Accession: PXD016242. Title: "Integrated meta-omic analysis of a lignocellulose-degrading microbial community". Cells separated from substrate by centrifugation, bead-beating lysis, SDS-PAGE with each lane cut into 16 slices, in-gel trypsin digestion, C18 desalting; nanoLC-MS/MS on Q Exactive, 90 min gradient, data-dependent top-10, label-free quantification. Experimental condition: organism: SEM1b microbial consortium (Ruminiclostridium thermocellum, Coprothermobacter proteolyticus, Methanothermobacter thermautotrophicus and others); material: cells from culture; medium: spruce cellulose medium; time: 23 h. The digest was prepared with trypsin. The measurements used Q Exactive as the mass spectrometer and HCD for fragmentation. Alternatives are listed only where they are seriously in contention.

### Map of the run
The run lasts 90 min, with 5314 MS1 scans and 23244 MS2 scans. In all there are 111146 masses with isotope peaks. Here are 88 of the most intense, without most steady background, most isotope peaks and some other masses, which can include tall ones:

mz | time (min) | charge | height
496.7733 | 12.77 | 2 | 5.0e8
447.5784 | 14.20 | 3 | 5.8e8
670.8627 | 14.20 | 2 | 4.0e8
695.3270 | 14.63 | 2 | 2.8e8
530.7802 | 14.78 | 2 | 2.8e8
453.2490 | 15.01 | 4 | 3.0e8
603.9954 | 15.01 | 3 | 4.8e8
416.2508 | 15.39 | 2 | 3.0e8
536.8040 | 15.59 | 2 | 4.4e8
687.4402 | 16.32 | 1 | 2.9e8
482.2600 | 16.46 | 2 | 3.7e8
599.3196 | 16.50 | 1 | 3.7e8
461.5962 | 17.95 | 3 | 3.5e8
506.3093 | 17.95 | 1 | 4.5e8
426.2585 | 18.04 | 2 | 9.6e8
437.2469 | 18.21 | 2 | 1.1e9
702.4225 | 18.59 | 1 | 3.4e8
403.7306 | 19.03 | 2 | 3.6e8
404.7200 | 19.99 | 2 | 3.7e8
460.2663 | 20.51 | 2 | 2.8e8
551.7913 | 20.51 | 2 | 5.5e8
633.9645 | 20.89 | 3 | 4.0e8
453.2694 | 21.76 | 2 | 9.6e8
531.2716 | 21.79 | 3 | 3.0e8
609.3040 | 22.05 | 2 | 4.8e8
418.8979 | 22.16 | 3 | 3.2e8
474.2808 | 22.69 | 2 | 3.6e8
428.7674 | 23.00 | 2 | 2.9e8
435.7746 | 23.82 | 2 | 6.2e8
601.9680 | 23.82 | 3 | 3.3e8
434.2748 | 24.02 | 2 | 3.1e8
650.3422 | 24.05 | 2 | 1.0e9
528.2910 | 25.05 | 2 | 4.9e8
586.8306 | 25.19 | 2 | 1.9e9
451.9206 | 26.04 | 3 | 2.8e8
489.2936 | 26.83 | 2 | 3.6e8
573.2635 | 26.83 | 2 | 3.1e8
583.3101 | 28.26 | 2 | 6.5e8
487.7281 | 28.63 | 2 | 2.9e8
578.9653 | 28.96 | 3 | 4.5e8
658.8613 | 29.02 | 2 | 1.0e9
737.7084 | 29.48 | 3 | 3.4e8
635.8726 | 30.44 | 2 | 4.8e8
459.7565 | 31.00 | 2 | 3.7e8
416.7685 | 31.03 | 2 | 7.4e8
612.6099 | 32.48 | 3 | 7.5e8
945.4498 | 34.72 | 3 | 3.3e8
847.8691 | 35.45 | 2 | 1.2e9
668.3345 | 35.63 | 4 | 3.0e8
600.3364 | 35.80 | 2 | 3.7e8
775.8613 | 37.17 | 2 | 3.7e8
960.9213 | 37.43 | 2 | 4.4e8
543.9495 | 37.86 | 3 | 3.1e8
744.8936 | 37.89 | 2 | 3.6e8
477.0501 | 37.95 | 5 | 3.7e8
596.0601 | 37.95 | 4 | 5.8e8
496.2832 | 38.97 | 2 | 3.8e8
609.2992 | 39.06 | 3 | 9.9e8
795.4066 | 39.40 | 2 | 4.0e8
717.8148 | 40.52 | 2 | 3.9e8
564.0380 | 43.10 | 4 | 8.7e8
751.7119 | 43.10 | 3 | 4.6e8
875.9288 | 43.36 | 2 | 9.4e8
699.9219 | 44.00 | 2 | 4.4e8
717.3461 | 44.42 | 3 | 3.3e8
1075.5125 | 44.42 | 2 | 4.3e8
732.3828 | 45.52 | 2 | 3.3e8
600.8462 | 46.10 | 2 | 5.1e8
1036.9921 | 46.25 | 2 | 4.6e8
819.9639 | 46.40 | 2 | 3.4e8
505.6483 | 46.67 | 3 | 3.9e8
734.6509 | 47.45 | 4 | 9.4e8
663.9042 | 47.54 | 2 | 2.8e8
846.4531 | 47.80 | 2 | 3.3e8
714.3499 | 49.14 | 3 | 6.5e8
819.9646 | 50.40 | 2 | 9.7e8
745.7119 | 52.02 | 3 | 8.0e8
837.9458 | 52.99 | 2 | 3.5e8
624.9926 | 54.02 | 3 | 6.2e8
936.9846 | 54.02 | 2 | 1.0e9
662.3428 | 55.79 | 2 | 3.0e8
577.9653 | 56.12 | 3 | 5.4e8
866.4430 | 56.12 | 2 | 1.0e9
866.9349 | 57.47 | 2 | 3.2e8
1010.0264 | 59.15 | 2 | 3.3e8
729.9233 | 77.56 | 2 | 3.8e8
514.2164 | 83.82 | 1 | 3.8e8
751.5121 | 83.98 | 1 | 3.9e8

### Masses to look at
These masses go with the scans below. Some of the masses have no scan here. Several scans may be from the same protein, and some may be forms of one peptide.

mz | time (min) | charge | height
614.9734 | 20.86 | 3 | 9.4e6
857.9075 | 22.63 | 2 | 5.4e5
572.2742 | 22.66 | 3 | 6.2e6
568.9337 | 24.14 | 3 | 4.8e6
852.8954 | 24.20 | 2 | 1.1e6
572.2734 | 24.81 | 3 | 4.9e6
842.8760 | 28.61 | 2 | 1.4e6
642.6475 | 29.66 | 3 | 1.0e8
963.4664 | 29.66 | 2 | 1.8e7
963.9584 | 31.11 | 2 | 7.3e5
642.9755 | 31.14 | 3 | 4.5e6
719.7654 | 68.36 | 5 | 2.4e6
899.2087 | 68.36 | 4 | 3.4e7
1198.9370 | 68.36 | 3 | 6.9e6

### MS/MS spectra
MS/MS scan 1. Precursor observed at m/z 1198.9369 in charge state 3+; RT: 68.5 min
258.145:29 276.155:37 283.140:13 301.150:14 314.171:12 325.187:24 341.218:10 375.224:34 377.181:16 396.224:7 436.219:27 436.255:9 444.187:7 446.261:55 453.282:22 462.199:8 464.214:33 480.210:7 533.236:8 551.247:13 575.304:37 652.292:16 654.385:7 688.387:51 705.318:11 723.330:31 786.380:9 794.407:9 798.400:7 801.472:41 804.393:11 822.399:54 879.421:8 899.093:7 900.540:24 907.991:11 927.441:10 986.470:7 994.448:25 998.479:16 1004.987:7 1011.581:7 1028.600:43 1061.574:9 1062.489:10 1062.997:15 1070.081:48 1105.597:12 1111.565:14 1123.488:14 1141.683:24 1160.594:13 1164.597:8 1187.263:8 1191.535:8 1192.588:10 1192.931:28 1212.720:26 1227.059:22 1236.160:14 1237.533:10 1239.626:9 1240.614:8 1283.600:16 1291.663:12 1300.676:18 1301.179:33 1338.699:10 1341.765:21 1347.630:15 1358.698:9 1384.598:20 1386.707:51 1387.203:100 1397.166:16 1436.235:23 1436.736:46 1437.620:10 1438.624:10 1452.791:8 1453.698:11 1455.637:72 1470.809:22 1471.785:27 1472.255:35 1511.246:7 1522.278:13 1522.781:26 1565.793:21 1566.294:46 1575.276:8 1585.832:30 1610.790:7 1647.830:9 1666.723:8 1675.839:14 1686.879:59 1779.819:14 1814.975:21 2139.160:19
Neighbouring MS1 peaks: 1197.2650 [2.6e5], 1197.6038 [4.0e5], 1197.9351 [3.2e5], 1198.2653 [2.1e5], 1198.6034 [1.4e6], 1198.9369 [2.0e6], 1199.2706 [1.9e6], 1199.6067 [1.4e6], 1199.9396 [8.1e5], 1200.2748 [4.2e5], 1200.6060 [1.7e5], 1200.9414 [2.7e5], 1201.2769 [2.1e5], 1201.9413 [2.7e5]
Assigned peaks:
  1387.203 y26 2+ iso1
  1455.637 b15
  1686.879 y15
  446.261 y4
  822.399 b8
  688.387 y6
  1386.707 y26 2+
  1070.081 y19 2+
  1566.294 y30 2+ iso1
  1436.736 y27 2+ iso1
  1028.600 y9
  801.472 y7
  276.155 y2
  575.304 y5
  375.224 y3
  1301.179 y24 2+ iso1
  464.214 b4
  723.330 b7
  1585.832 y14
  258.145 y2-H2O
  1192.931 p-NH3 3+
  436.219 a4
  1522.781 y29 2+ iso1
  1212.720 y11
  994.448 b10
  900.540 y8
  1141.683 y10
  325.187 PNL internal
  1436.235 y27 2+
  1470.809 y13
  1227.059 b24 2+
  453.282 PNLK internal
  1341.765 y12
  1565.793 y30 2+
  1814.975 y16
  1384.598 b14
  2139.160 y19
  1300.676 y24 2+
  1283.600 b25 2+
  1397.166 b27 2+
  652.292 b6
  1062.997 b21 2+ iso1
  1347.630 b26 2+
  1779.819 b18
  1236.160 y23 2+
  301.150 b3
  1675.839 y32 2+
  1123.488 b11
  283.140 b3-H2O
  551.247 b5
  1522.278 y29 2+
  1291.663 y24-H2O 2+
  314.171 EAI internal
  1105.597 y20 2+
  804.393 b8-H2O
  1453.698 b28 2+
  705.318 b7-H2O
  907.991 y16 2+
  341.218 IQV internal
  1438.624 b15-NH3
  1192.588 p-H2O 3+
  1237.533 b13
  1437.620 b15-H2O
  1062.489 b21 2+
  794.407 a8
  1061.574 y19-NH3 2+
  533.236 b5-H2O
  1452.791 y13-H2O
  1666.723 b17
  1191.535 b23 2+
  879.421 b9
  1011.581 y9-NH3
  1004.987 b20 2+
  396.224 APNL internal
Proposed sequence: DKGYSTAVGDEGGFAPNLKTDEEAIQVILEAVEK picked at isotope +1
Certainty: almost certain, 99%

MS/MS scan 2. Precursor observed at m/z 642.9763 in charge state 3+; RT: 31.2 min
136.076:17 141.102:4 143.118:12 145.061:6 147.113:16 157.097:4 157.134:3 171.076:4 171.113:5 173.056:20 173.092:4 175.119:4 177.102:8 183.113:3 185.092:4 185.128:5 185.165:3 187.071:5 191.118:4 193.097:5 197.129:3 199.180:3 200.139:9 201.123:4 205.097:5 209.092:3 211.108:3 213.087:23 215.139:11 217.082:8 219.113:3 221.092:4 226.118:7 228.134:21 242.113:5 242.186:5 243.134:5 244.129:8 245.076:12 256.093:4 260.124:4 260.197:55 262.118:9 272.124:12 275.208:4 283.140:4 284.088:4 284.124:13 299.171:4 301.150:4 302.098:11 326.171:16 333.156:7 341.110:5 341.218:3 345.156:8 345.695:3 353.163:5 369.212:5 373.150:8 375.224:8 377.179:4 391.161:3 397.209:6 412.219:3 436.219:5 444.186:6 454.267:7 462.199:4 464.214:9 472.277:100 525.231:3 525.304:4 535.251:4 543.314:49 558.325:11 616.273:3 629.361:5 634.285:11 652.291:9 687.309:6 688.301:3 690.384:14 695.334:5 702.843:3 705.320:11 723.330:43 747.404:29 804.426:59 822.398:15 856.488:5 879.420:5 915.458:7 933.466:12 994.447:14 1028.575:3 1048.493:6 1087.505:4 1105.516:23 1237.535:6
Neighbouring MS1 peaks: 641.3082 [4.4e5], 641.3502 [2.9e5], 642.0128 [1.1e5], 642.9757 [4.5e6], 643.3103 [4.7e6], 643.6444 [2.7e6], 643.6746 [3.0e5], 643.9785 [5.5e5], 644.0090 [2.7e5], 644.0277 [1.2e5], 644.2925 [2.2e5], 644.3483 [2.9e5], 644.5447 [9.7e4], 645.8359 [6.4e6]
Assigned peaks:
  472.277 y4
  804.426 y8
  260.197 y2
  543.314 y5
  723.330 b7
  747.404 y7
  213.087 PN(+0.98) internal
  1105.516 y11
  228.134 AVG internal
  173.056 GD internal
  136.076 immonium Y
  147.113 y1
  326.171 PN(+0.98)L internal
  822.398 b8
  690.384 y6
  994.447 b10
  284.124 b3-NH3
  272.124 VGD internal
  933.466 y9
  143.118 AV-CO internal
  245.076 DE internal
  302.098 GDE internal
  634.285 b6-H2O
  705.320 b7-H2O
  262.118 GGF internal
  464.214 b4
  652.291 b6
  244.129 b2
  177.102 GF-CO internal
  217.082 DE-CO internal
  375.224 y3
  454.267 y4-H2O
  333.156 GGFA internal
  226.118 b2-H2O
  915.458 y9-H2O
  1237.535 b13
  1048.493 y10
  397.209 APN(+0.98)L internal
  145.061 GD-CO internal
  205.097 GF internal
  171.113 AV internal
  242.186 y2-H2O
  242.113 STA-H2O internal
  353.163 b7-H2O 2+
  695.334 a7
  879.420 b9
  193.097 GY-CO internal
  436.219 a4
  187.071 EG internal
  283.140 b3-H2O
  284.088 GDE-H2O internal
  191.118 FA-CO internal
  185.092 PN(+0.98)-CO internal
  301.150 b3
  260.124 STA internal
  173.092 TA internal
  157.097 VG internal
  221.092 GY internal
  1087.505 y11-H2O
  219.113 FA internal
  391.161 EGGF internal
  345.695 y6 2+
Proposed sequence: DKGYSTAVGDEGGFAPN(+0.98)LK
Certainty: almost certain, 99%

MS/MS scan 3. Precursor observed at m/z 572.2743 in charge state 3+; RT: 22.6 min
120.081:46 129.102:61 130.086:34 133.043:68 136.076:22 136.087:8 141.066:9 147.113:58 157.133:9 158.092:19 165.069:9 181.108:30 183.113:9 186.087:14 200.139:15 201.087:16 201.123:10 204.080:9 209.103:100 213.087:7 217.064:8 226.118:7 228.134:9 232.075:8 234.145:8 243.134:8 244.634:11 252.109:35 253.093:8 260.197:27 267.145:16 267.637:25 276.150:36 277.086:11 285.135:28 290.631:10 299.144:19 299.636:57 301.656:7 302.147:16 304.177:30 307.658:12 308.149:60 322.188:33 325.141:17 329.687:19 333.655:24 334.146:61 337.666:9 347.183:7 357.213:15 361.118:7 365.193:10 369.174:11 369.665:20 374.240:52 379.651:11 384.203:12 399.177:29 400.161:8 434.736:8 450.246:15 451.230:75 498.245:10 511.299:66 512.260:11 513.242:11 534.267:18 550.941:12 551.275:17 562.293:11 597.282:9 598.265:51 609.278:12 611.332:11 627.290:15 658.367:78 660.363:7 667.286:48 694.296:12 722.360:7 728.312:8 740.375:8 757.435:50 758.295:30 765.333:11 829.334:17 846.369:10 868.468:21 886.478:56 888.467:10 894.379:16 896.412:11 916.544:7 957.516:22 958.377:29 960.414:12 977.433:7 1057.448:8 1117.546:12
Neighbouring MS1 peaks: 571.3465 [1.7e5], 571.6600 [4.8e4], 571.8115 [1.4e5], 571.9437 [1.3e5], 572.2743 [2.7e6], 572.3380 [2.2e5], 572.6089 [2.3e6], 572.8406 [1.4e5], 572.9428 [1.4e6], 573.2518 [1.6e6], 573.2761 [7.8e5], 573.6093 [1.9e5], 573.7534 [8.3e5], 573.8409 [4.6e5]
Assigned peaks:
  209.103 b2
  658.367 y5
  451.230 b4
  133.043 immonium C(cam)
  511.299 y4
  129.102 y1-H2O
  147.113 y1
  299.636 b5 2+
  886.478 y7
  374.240 y3
  598.265 b5
  757.435 y6
  120.081 immonium F
  252.109 HN internal
  130.086 y1-NH3
  322.188 b3
  758.295 b6
  304.177 b3-H2O
  181.108 a2
  958.377 b8
  399.177 FHN internal
  285.135 FH internal
  260.197 y2
  957.516 y8
  868.468 y7-H2O
  329.687 y5 2+
  534.267 b5-CH4SO
  829.334 b7
  551.275 p-CH4SO 3+ iso1
  894.379 b8-CH4SO
  201.087 AE internal
  200.139 NL-CO internal
  357.213 y3-NH3
  1117.546 y9
  384.203 VFH internal
  550.941 p-CH4SO 3+
  694.296 b6-CH4SO
  379.651 b6 2+
  765.333 b7-CH4SO
  277.086 Q(+0.98)M(+15.99) internal
  513.242 EVFH internal
  512.260 FHNL internal
  365.193 HNL internal
  498.245 VFHN internal
  290.631 b5-H2O 2+
  204.080 C(+57.02)A-CO internal
  228.134 NL internal
  243.134 LQ(+0.98) internal
  1057.448 b9
  434.736 y7-H2O 2+
  232.075 C(+57.02)A internal
  728.312 b12 2+
  361.118 C(+57.02)AE internal
  226.118 b4 2+
Proposed sequence: HALQ(+0.98)M(+15.99)C(+57.02)AEVFHNLK
Certainty: almost certain, 99%

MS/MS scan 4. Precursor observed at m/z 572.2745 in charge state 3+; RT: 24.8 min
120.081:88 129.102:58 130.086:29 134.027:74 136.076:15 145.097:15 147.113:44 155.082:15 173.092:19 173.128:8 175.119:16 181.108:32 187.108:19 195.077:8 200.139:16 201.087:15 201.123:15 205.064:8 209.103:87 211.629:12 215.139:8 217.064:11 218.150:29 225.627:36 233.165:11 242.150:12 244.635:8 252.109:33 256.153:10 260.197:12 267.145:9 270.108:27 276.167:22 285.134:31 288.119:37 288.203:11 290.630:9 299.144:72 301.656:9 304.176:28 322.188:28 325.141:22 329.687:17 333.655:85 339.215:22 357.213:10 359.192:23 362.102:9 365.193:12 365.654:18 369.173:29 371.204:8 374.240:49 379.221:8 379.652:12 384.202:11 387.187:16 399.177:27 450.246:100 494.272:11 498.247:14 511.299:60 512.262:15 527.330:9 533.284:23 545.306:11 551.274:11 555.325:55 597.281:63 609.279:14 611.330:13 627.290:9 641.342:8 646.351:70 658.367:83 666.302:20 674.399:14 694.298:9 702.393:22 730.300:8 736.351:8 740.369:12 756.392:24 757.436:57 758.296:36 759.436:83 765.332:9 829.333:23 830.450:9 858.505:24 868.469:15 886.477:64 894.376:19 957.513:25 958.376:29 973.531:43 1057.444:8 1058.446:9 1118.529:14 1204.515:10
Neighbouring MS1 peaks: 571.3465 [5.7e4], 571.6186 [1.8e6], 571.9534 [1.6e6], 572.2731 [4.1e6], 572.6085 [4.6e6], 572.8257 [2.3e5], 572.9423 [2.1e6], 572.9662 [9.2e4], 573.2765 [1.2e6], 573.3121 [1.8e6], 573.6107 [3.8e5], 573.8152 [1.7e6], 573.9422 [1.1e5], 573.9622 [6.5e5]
Assigned peaks: nothing assigned
Proposed sequence: unassigned

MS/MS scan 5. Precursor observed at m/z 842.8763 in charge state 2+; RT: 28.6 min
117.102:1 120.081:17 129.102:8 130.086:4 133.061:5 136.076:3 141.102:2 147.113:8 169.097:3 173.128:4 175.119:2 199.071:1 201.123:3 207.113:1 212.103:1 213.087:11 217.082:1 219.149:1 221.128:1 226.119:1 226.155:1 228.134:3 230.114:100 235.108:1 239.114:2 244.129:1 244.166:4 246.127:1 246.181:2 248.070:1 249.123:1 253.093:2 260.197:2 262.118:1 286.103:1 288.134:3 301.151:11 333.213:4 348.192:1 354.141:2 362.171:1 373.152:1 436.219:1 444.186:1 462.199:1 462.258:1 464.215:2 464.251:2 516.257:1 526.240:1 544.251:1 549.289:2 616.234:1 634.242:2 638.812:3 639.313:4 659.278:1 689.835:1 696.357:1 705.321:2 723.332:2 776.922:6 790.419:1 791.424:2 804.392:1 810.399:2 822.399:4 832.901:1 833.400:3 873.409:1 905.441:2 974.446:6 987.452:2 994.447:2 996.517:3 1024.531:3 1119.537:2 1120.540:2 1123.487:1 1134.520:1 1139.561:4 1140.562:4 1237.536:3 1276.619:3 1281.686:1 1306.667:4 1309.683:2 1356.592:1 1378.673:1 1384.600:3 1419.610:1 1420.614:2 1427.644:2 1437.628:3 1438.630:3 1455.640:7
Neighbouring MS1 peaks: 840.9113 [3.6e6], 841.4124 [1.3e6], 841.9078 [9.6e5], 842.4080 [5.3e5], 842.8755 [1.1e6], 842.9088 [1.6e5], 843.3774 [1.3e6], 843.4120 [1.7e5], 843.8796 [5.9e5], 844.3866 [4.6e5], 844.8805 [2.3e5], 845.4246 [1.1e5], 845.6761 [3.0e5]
Relative to scan 2, the neutral mass is about 242.17 Da lighter. Recurring here: scan 2's b2, b3, b4, b7, b8, b10 and b13. Moved by the same mass: scan 2's y4 to 230.114 (y2 here).
Assigned peaks:
  230.114 y2
  120.081 immonium F
  213.087 y2-NH3
  301.151 b3
  1455.640 b15
  133.061 y1
  822.399 b8
  1237.536 b13
  169.097 AP internal
  1438.630 b15-H2O iso1
  1437.628 b15-H2O
  228.134 AVG internal
  1384.600 b14
  136.076 immonium Y
  1427.644 a15
  141.102 AP-CO internal
  723.332 b7
  994.447 b10
  705.321 b7-H2O
  464.215 b4
  262.118 GGF internal
  226.119 b2-H2O
  212.103 y2-H2O
  436.219 a4
  244.129 b2
  804.392 b8-H2O
  1123.487 b11
Proposed sequence: DKGYSTAVGDEGGFAPN
Certainty: almost certain, 99%

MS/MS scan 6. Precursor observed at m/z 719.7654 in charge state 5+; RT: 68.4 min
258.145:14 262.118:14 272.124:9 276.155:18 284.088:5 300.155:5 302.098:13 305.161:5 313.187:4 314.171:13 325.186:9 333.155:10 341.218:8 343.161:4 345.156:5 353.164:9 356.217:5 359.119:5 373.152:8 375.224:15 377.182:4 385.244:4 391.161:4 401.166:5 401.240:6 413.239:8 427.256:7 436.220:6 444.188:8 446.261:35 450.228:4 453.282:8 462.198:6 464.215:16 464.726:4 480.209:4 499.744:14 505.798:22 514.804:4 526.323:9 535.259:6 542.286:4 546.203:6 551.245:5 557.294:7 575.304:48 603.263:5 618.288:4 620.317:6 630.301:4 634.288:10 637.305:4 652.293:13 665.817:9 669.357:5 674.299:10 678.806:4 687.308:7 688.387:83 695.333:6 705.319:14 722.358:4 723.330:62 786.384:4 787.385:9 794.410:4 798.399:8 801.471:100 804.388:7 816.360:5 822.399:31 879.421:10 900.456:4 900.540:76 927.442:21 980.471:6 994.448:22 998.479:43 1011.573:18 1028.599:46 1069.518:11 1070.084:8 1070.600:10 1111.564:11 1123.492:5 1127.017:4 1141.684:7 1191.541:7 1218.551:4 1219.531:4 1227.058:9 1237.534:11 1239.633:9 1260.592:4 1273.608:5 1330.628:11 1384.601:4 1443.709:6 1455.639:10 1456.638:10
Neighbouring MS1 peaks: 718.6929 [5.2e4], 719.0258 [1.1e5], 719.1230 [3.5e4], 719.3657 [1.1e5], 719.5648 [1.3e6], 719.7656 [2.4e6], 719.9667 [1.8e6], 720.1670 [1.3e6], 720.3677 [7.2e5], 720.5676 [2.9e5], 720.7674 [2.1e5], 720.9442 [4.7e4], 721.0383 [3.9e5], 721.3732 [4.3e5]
Assigned peaks:
  801.471 y7
  688.387 y6
  900.540 y8
  723.330 b7
  575.304 y5
  1028.599 y9
  446.261 y4
  822.399 b8
  505.798 y9-H2O 2+
  994.448 b10
  276.155 y2
  1011.573 y9-NH3
  464.215 b4
  375.224 y3
  262.118 GGF internal
  258.145 y2-H2O
  705.319 b7-H2O
  652.293 b6
  302.098 GDE internal
  314.171 EAI internal
  1237.534 b13
  1456.638 b15 iso1
  1455.639 b15
  879.421 b9
  634.288 b6-H2O
  333.155 GGFA internal
  272.124 VGD internal
  353.164 b7-H2O 2+
  325.186 PNL internal
  1227.058 b24 2+
  1070.084 y19 2+
  413.239 LEAV internal
  341.218 IQV internal
  453.282 PNLK internal
  1141.684 y10
  1191.541 b23 2+
  557.294 y5-H2O
  427.256 ILEA internal
  804.388 b8-H2O
  436.220 a4
  401.240 y7 2+
  695.333 a7
  300.155 EAV internal
  551.245 b5
  1123.492 b11
  359.119 GDEG internal
  356.217 ILE internal
  284.088 GDE-H2O internal
  401.166 VGDE internal
  669.357 PNLKTD internal
  313.187 AIQ internal
  1384.601 b14
  1218.551 b24-NH3 2+
  391.161 EGGF internal
  1127.017 b22 2+
  1219.531 b13-H2O
  514.804 y9 2+
  343.161 AVGD internal
  794.410 a8
Proposed sequence: DKGYSTAVGDEGGFAPNLKTDEEAIQVILEAVEK picked at isotope +1
Certainty: almost certain, 99%

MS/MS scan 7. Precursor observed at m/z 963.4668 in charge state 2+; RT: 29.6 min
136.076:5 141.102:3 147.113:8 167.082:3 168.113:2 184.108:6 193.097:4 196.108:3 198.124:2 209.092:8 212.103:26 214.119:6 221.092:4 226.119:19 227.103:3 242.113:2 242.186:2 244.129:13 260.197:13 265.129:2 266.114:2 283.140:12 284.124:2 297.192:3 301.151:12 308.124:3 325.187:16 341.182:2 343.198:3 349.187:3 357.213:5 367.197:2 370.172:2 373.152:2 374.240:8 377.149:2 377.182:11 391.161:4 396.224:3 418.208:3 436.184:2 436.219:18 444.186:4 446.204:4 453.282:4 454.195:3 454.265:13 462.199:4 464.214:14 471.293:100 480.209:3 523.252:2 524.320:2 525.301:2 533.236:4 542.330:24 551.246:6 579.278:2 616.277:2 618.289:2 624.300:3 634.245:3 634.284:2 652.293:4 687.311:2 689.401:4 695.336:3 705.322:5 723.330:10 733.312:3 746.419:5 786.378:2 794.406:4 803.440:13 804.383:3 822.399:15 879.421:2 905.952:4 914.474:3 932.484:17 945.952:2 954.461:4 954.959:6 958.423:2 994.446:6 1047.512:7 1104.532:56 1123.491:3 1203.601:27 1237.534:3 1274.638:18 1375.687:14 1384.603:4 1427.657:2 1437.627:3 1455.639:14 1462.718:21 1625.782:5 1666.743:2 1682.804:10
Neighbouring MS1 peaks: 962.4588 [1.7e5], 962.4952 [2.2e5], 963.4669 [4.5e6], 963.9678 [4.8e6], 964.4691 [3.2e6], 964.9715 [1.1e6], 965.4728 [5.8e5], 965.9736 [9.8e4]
Against scan 2, this peptide measures about 0.99 Da lighter. Shared peaks include that scan's b6, b7, b8, b9, b10, b13, y1 and y2. Shifted by that mass: scan 2's y3 to 374.240, y4 to 471.293, y5 to 542.330, y6 to 689.401, y7 to 746.419.
Assigned peaks:
  471.293 y4
  1104.532 y11
  1203.601 y12
  212.103 PN internal
  542.330 y5
  1462.718 y15
  226.119 b2-H2O
  1274.638 y13
  436.219 a4
  932.484 y9
  325.187 PNL internal
  822.399 b8
  464.214 b4
  1455.639 b15
  1375.687 y14
  454.265 y4-NH3
  260.197 y2
  244.129 b2
  803.440 y8
  301.151 b3
  283.140 b3-H2O
  723.330 b7
  1682.804 y17
  147.113 y1
  374.240 y3
  1047.512 y10
  994.446 b10
  184.108 PN-CO internal
  954.959 p-NH3 2+
  551.246 b5
  705.322 b7-H2O
  357.213 y3-NH3
  136.076 immonium Y
  746.419 y7
  1625.782 y16
  652.293 b6
  1384.603 b14
  794.406 a8
  193.097 GY-CO internal
  453.282 y4-H2O
  905.952 y18 2+
  446.204 b4-H2O
  391.161 EGGF internal
  954.461 p-H2O 2+
  221.092 GY internal
  689.401 y6
  533.236 b5-H2O
  1437.627 b15-H2O
  695.336 a7
  1123.491 b11
  1237.534 b13
  624.300 a6
  804.383 b8-H2O
  227.103 b2-NH3
  308.124 GYS internal
  914.474 y9-H2O
  396.224 APNL internal
  349.187 KGY internal
  242.186 y2-H2O
  634.284 b6-H2O
  879.421 b9
  1666.743 b17
  284.124 b3-NH3
  523.252 a5
  525.301 y5-NH3
Proposed sequence: DKGYSTAVGDEGGFAPNLK
Certainty: almost certain, 99%

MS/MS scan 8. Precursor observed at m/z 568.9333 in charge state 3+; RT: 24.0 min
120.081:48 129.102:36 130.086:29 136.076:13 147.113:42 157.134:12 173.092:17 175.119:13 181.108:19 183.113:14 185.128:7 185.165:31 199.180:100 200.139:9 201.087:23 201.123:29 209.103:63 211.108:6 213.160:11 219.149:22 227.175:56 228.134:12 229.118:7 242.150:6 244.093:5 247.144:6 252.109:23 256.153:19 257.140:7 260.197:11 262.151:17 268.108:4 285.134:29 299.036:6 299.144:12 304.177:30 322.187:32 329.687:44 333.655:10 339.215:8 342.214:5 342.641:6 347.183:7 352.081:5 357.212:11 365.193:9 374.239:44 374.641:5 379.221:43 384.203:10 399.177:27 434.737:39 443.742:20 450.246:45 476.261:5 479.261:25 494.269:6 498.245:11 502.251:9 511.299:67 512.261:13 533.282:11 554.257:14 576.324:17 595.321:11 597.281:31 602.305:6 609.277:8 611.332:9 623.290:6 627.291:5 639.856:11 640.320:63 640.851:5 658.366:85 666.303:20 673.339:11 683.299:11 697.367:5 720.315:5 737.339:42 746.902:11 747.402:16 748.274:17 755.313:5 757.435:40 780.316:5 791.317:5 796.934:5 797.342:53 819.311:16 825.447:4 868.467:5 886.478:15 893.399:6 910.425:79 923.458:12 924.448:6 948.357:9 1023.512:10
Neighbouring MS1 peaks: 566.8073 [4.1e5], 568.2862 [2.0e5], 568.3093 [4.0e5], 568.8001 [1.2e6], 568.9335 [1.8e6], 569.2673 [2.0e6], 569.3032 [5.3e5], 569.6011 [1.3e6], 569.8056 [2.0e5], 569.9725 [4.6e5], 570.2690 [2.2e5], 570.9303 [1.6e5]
Against scan 3, this peptide measures about 10.02 Da lighter. The peaks in common include that scan's y1, y2, y3, y4, y5, y5 2+, y6 and y7. Shifted by that mass, divided by the ion's charge: scan 3's b6 to 748.274, b6 2+ to 374.641, b7 to 819.311, b8 to 948.357.
Assigned peaks:
  658.366 y5
  511.299 y4
  209.103 b2
  120.081 immonium F
  450.246 b4
  329.687 y5 2+
  374.239 y3
  379.221 y6 2+
  147.113 y1
  757.435 y6
  434.737 y7-H2O 2+
  129.102 y1-H2O
  322.187 b3
  597.281 b5
  304.177 b3-H2O
  285.134 FH internal
  201.123 EV-CO internal
  130.086 y1-NH3
  399.177 FHN internal
  479.261 y8 2+
  201.087 AE internal
  252.109 HN internal
  219.149 VF-CO internal
  443.742 y7 2+
  181.108 a2
  256.153 y4 2+
  173.092 AE-CO internal
  748.274 b6
  819.311 b7
  886.478 y7
  512.261 FHNL internal
  299.144 b5 2+
  228.134 NL internal
  157.134 AL-CO internal
  498.245 VFHN internal
  260.197 y2
  533.282 b5-CH4SO
  683.299 y11-H2O 2+
  357.212 y3-NH3
  384.203 VFH internal
  365.193 HNL internal
  200.139 NL-CO internal
  948.357 b8
  185.128 AL internal
  229.118 EV internal
  257.140 FH-CO internal
  242.150 LQ internal
  494.269 y4-NH3
  247.144 VF internal
  299.036 M(+15.99)C(+47.98) internal
  211.108 EV-H2O internal
  374.641 b6 2+
  868.467 y7-H2O
  791.317 a7
  755.313 b7-CH4SO
  352.081 C(+47.98)AE internal
Proposed sequence: HALQM(+15.99)C(+47.98)AEVFHNLK
Certainty: highly likely, 90%

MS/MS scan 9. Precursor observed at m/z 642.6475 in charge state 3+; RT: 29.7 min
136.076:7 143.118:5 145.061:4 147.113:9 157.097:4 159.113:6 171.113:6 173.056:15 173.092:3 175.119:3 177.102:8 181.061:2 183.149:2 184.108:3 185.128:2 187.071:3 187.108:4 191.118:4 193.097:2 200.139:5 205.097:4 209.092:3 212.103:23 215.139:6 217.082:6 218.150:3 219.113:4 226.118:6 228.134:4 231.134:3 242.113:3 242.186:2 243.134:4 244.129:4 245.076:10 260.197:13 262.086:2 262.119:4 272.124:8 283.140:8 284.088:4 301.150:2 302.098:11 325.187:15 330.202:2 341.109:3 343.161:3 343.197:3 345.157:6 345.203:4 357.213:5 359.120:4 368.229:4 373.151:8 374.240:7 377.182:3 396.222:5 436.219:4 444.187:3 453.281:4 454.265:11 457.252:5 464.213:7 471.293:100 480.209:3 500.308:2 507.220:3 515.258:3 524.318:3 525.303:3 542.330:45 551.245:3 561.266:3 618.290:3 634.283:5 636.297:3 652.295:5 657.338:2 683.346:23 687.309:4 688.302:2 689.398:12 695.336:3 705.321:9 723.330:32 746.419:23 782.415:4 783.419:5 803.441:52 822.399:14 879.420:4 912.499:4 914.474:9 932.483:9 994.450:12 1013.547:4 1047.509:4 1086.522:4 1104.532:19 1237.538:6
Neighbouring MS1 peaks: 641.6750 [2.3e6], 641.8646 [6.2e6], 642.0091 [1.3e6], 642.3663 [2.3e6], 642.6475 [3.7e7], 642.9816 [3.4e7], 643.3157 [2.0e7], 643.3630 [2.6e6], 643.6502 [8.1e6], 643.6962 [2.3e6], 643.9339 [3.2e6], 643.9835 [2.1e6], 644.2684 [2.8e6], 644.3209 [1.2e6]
Same neutral mass as scan 7, at another charge and at about the same time. Recurring here: scan 7's y4, y5, y6, y7, y8, y9, y10 and y11.
Assigned peaks:
  471.293 y4
  803.441 y8
  542.330 y5
  723.330 b7
  746.419 y7
  212.103 PN internal
  1104.532 y11
  325.187 PNL internal
  173.056 GD internal
  822.399 b8
  260.197 y2
  689.398 y6
  994.450 b10
  302.098 GDE internal
  454.265 y4-NH3
  245.076 DE internal
  705.321 b7-H2O
  914.474 y9-H2O
  147.113 y1
  932.483 y9
  177.102 GF-CO internal
  283.140 b3-H2O
  272.124 VGD internal
  136.076 immonium Y
  464.213 b4
  374.240 y3
  217.082 DE-CO internal
  171.113 AV internal
  1237.538 b13
  226.118 b2-H2O
  357.213 y3-NH3
  396.222 APNL internal
  634.283 b6-H2O
  143.118 AV-CO internal
  200.139 NL-CO internal
  652.295 b6
  1047.509 y10
  879.420 b9
  205.097 GF internal
  191.118 FA-CO internal
  436.219 a4
  359.120 GDEG internal
  145.061 GD-CO internal
  345.203 y6 2+
  262.119 GGF internal
  453.281 y4-H2O
  1086.522 y11-H2O
  244.129 b2
  284.088 GDE-H2O internal
  157.097 VG internal
  228.134 NL internal
  219.113 FA internal
  515.258 y10-H2O 2+
  695.336 a7
  343.161 AVGD internal
  187.071 EG internal
  184.108 PN-CO internal
  173.092 TA internal
  551.245 b5
  525.303 y5-NH3
  242.186 y2-H2O
  301.150 b3
Proposed sequence: DKGYSTAVGDEGGFAPNLK
Certainty: almost certain, 99%

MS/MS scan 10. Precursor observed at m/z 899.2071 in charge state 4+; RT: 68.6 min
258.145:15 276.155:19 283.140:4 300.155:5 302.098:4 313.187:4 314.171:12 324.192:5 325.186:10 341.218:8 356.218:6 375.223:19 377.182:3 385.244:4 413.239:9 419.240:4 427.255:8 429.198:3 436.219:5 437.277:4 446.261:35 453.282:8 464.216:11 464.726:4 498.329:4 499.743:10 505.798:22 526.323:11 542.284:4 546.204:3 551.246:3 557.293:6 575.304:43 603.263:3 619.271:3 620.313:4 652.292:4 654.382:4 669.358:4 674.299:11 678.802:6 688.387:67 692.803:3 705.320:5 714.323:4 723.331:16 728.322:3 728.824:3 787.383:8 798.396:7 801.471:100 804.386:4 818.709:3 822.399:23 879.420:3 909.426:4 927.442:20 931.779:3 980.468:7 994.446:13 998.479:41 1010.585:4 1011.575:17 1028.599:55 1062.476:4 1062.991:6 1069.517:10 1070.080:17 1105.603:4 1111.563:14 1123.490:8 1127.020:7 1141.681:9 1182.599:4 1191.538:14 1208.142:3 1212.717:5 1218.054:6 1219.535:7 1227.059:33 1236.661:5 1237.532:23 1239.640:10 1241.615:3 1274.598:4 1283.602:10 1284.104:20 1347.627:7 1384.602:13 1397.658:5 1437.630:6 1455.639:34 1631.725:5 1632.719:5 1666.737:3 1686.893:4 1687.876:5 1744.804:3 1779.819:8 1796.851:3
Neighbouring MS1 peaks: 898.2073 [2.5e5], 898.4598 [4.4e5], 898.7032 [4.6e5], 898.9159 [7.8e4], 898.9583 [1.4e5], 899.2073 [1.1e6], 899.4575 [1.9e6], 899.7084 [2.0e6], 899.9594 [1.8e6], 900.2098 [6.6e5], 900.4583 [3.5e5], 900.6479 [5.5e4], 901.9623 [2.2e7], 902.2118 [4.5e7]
Compared with scan 9, this peptide measures about 1667.88 Da heavier. Shared peaks include scan 9's b4, b5, b6, b7, b8, b9, b10 and b13.
Assigned peaks:
  801.471 y7
  688.387 y6
  1028.599 y9
  575.304 y5
  446.261 y4
  1455.639 b15
  1227.059 b24 2+
  822.399 b8
  1237.532 b13
  505.798 y9-H2O 2+
  1284.104 b25 2+ iso1
  276.155 y2
  375.223 y3
  1011.575 y9-NH3
  1070.080 y19 2+
  723.331 b7
  258.145 y2-H2O
  1191.538 b23 2+
  1384.602 b14
  994.446 b10
  314.171 EAI internal
  464.216 b4
  1283.602 b25 2+
  325.186 PNL internal
  1141.681 y10
  413.239 LEAV internal
  1123.490 b11
  427.255 ILEA internal
  453.282 PNLK internal
  341.218 IQV internal
  1779.819 b18
  1347.627 b26 2+
  1127.020 b22 2+
  1437.630 b15-H2O
  1218.054 b24-H2O 2+
  356.218 ILE internal
  557.293 y5-H2O
  705.320 b7-H2O
  300.155 EAV internal
  436.219 a4
  1212.717 y11
  652.292 b6
  1105.603 y20 2+
  1010.585 y9-H2O
  283.140 b3-H2O
  313.187 AIQ internal
  1686.893 y15
  1274.598 b25-H2O 2+
  669.358 PNLKTD internal
  302.098 GDE internal
  804.386 b8-H2O
  931.779 b27 3+
  879.420 b9
  692.803 b14 2+
  619.271 b13 2+
  728.824 b15 2+ iso1
  1666.737 b17
  429.198 EAVE internal
  551.246 b5
  728.322 b15 2+
Proposed sequence: DKGYSTAVGDEGGFAPNLKTDEEAIQVILEAVEK
Certainty: almost certain, 99%

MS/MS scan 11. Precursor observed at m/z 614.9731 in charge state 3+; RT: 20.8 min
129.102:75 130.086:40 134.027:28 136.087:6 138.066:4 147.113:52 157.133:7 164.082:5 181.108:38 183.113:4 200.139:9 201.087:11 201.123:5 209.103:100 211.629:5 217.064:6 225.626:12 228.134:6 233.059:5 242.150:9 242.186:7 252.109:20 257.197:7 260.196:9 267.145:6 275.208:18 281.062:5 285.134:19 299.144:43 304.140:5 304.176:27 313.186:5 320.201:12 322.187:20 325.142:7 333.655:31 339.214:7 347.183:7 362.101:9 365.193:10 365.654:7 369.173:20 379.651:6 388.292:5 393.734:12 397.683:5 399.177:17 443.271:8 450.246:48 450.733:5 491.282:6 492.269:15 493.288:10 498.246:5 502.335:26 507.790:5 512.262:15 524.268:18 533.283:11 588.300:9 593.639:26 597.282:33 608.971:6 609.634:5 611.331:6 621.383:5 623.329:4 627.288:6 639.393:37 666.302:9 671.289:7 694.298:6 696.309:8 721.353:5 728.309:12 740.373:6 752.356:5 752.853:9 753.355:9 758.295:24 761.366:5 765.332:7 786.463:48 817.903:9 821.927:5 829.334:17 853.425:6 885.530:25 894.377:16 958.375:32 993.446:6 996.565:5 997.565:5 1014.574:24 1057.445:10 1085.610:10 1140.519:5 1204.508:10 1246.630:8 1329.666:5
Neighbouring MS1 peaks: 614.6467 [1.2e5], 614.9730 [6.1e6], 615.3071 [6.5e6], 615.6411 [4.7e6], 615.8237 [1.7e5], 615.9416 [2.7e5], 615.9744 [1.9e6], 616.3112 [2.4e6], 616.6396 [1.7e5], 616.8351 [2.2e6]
Against scan 3, the neutral mass is about 128.10 Da heavier. Shared peaks include that scan's b3, b6, b6 2+, b7, b8, b9, b12 2+ and y1. Shifted by that mass, divided by the ion's charge: scan 3's y2 to 388.292 (y3 here), y3 to 502.335 (y4 here), y4 to 639.393 (y5 here), y5 to 786.463 (y6 here), y5 2+ to 393.734 (y6 2+ here).
Assigned peaks:
  209.103 b2
  129.102 y1-H2O
  147.113 y1
  786.463 y6
  130.086 y1-NH3
  181.108 a2
  639.393 y5
  958.375 b8
  304.176 b3-H2O
  502.335 y4
  593.639 p-CH4SO 3+
  885.530 y7
  758.295 b6
  1014.574 y8
  252.109 HN internal
  322.187 b3
  285.134 FH internal
  275.208 y2
  399.177 FHN internal
  829.334 b7
  894.377 b8-CH4SO
  512.262 FHNL internal
  728.309 b12 2+
  320.201 y5 2+
  393.734 y6 2+
  201.087 AE internal
  1057.445 b9
  1204.508 b10
  493.288 HNLK internal
  365.193 HNL internal
  1085.610 y9
  753.355 y12-NH3 2+ iso1
  752.853 y12-NH3 2+
  200.139 NL-CO internal
  817.903 y13 2+
  443.271 y7 2+
  242.186 LK internal
  765.332 b7-CH4SO
  671.289 b11 2+
  257.197 y2-H2O
  694.298 b6-CH4SO
  853.425 y14 2+
  993.446 b9-CH4SO
  608.971 p-H2O 3+
  228.134 NL internal
  379.651 b6 2+
  498.246 VFHN internal
  997.565 y8-H2O iso1
  996.565 y8-H2O
  507.790 y8 2+
  752.356 y12-H2O 2+
  1140.519 b10-CH4SO
  388.292 y3
  761.366 y12 2+
  623.329 y10 2+
Proposed sequence: HALQ(+0.98)M(+15.99)C(+57.02)AEVFHNLKK
Certainty: more likely than not, 75%

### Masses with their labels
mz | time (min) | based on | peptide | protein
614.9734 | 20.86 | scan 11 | HALQ(+0.98)M(+15.99)C(+57.02)AEVFHNLKK (uncertain) | eno, if the peptide is right
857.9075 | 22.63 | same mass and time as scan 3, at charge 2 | HALQ(+0.98)M(+15.99)C(+57.02)AEVFHNLK | eno
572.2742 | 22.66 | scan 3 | HALQ(+0.98)M(+15.99)C(+57.02)AEVFHNLK | eno
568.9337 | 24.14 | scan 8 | HALQM(+15.99)C(+47.98)AEVFHNLK | eno
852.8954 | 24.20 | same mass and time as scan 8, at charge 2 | HALQM(+15.99)C(+47.98)AEVFHNLK | eno
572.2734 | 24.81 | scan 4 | not assigned | -
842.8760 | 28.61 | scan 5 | DKGYSTAVGDEGGFAPN | eno
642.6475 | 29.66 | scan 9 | DKGYSTAVGDEGGFAPNLK | eno
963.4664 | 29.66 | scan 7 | DKGYSTAVGDEGGFAPNLK | eno
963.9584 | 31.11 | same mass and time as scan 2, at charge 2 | DKGYSTAVGDEGGFAPN(+0.98)LK | eno
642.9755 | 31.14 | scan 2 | DKGYSTAVGDEGGFAPN(+0.98)LK | eno
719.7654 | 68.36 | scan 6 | DKGYSTAVGDEGGFAPNLKTDEEAIQVILEAVEK picked at isotope +1 | eno
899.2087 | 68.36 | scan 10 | DKGYSTAVGDEGGFAPNLKTDEEAIQVILEAVEK | eno
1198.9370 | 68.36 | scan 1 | DKGYSTAVGDEGGFAPNLKTDEEAIQVILEAVEK picked at isotope +1 | eno

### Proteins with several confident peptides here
- Scans 1, 2, 3, 5, 6, 7, 8, 9 and 10: 4 peptides of Enolase (eno, A3DBQ5, Acetivibrio thermocellus). These scans cover residues 180-193 and 198-231 of its 433 residues. Scan 11 may belong here too.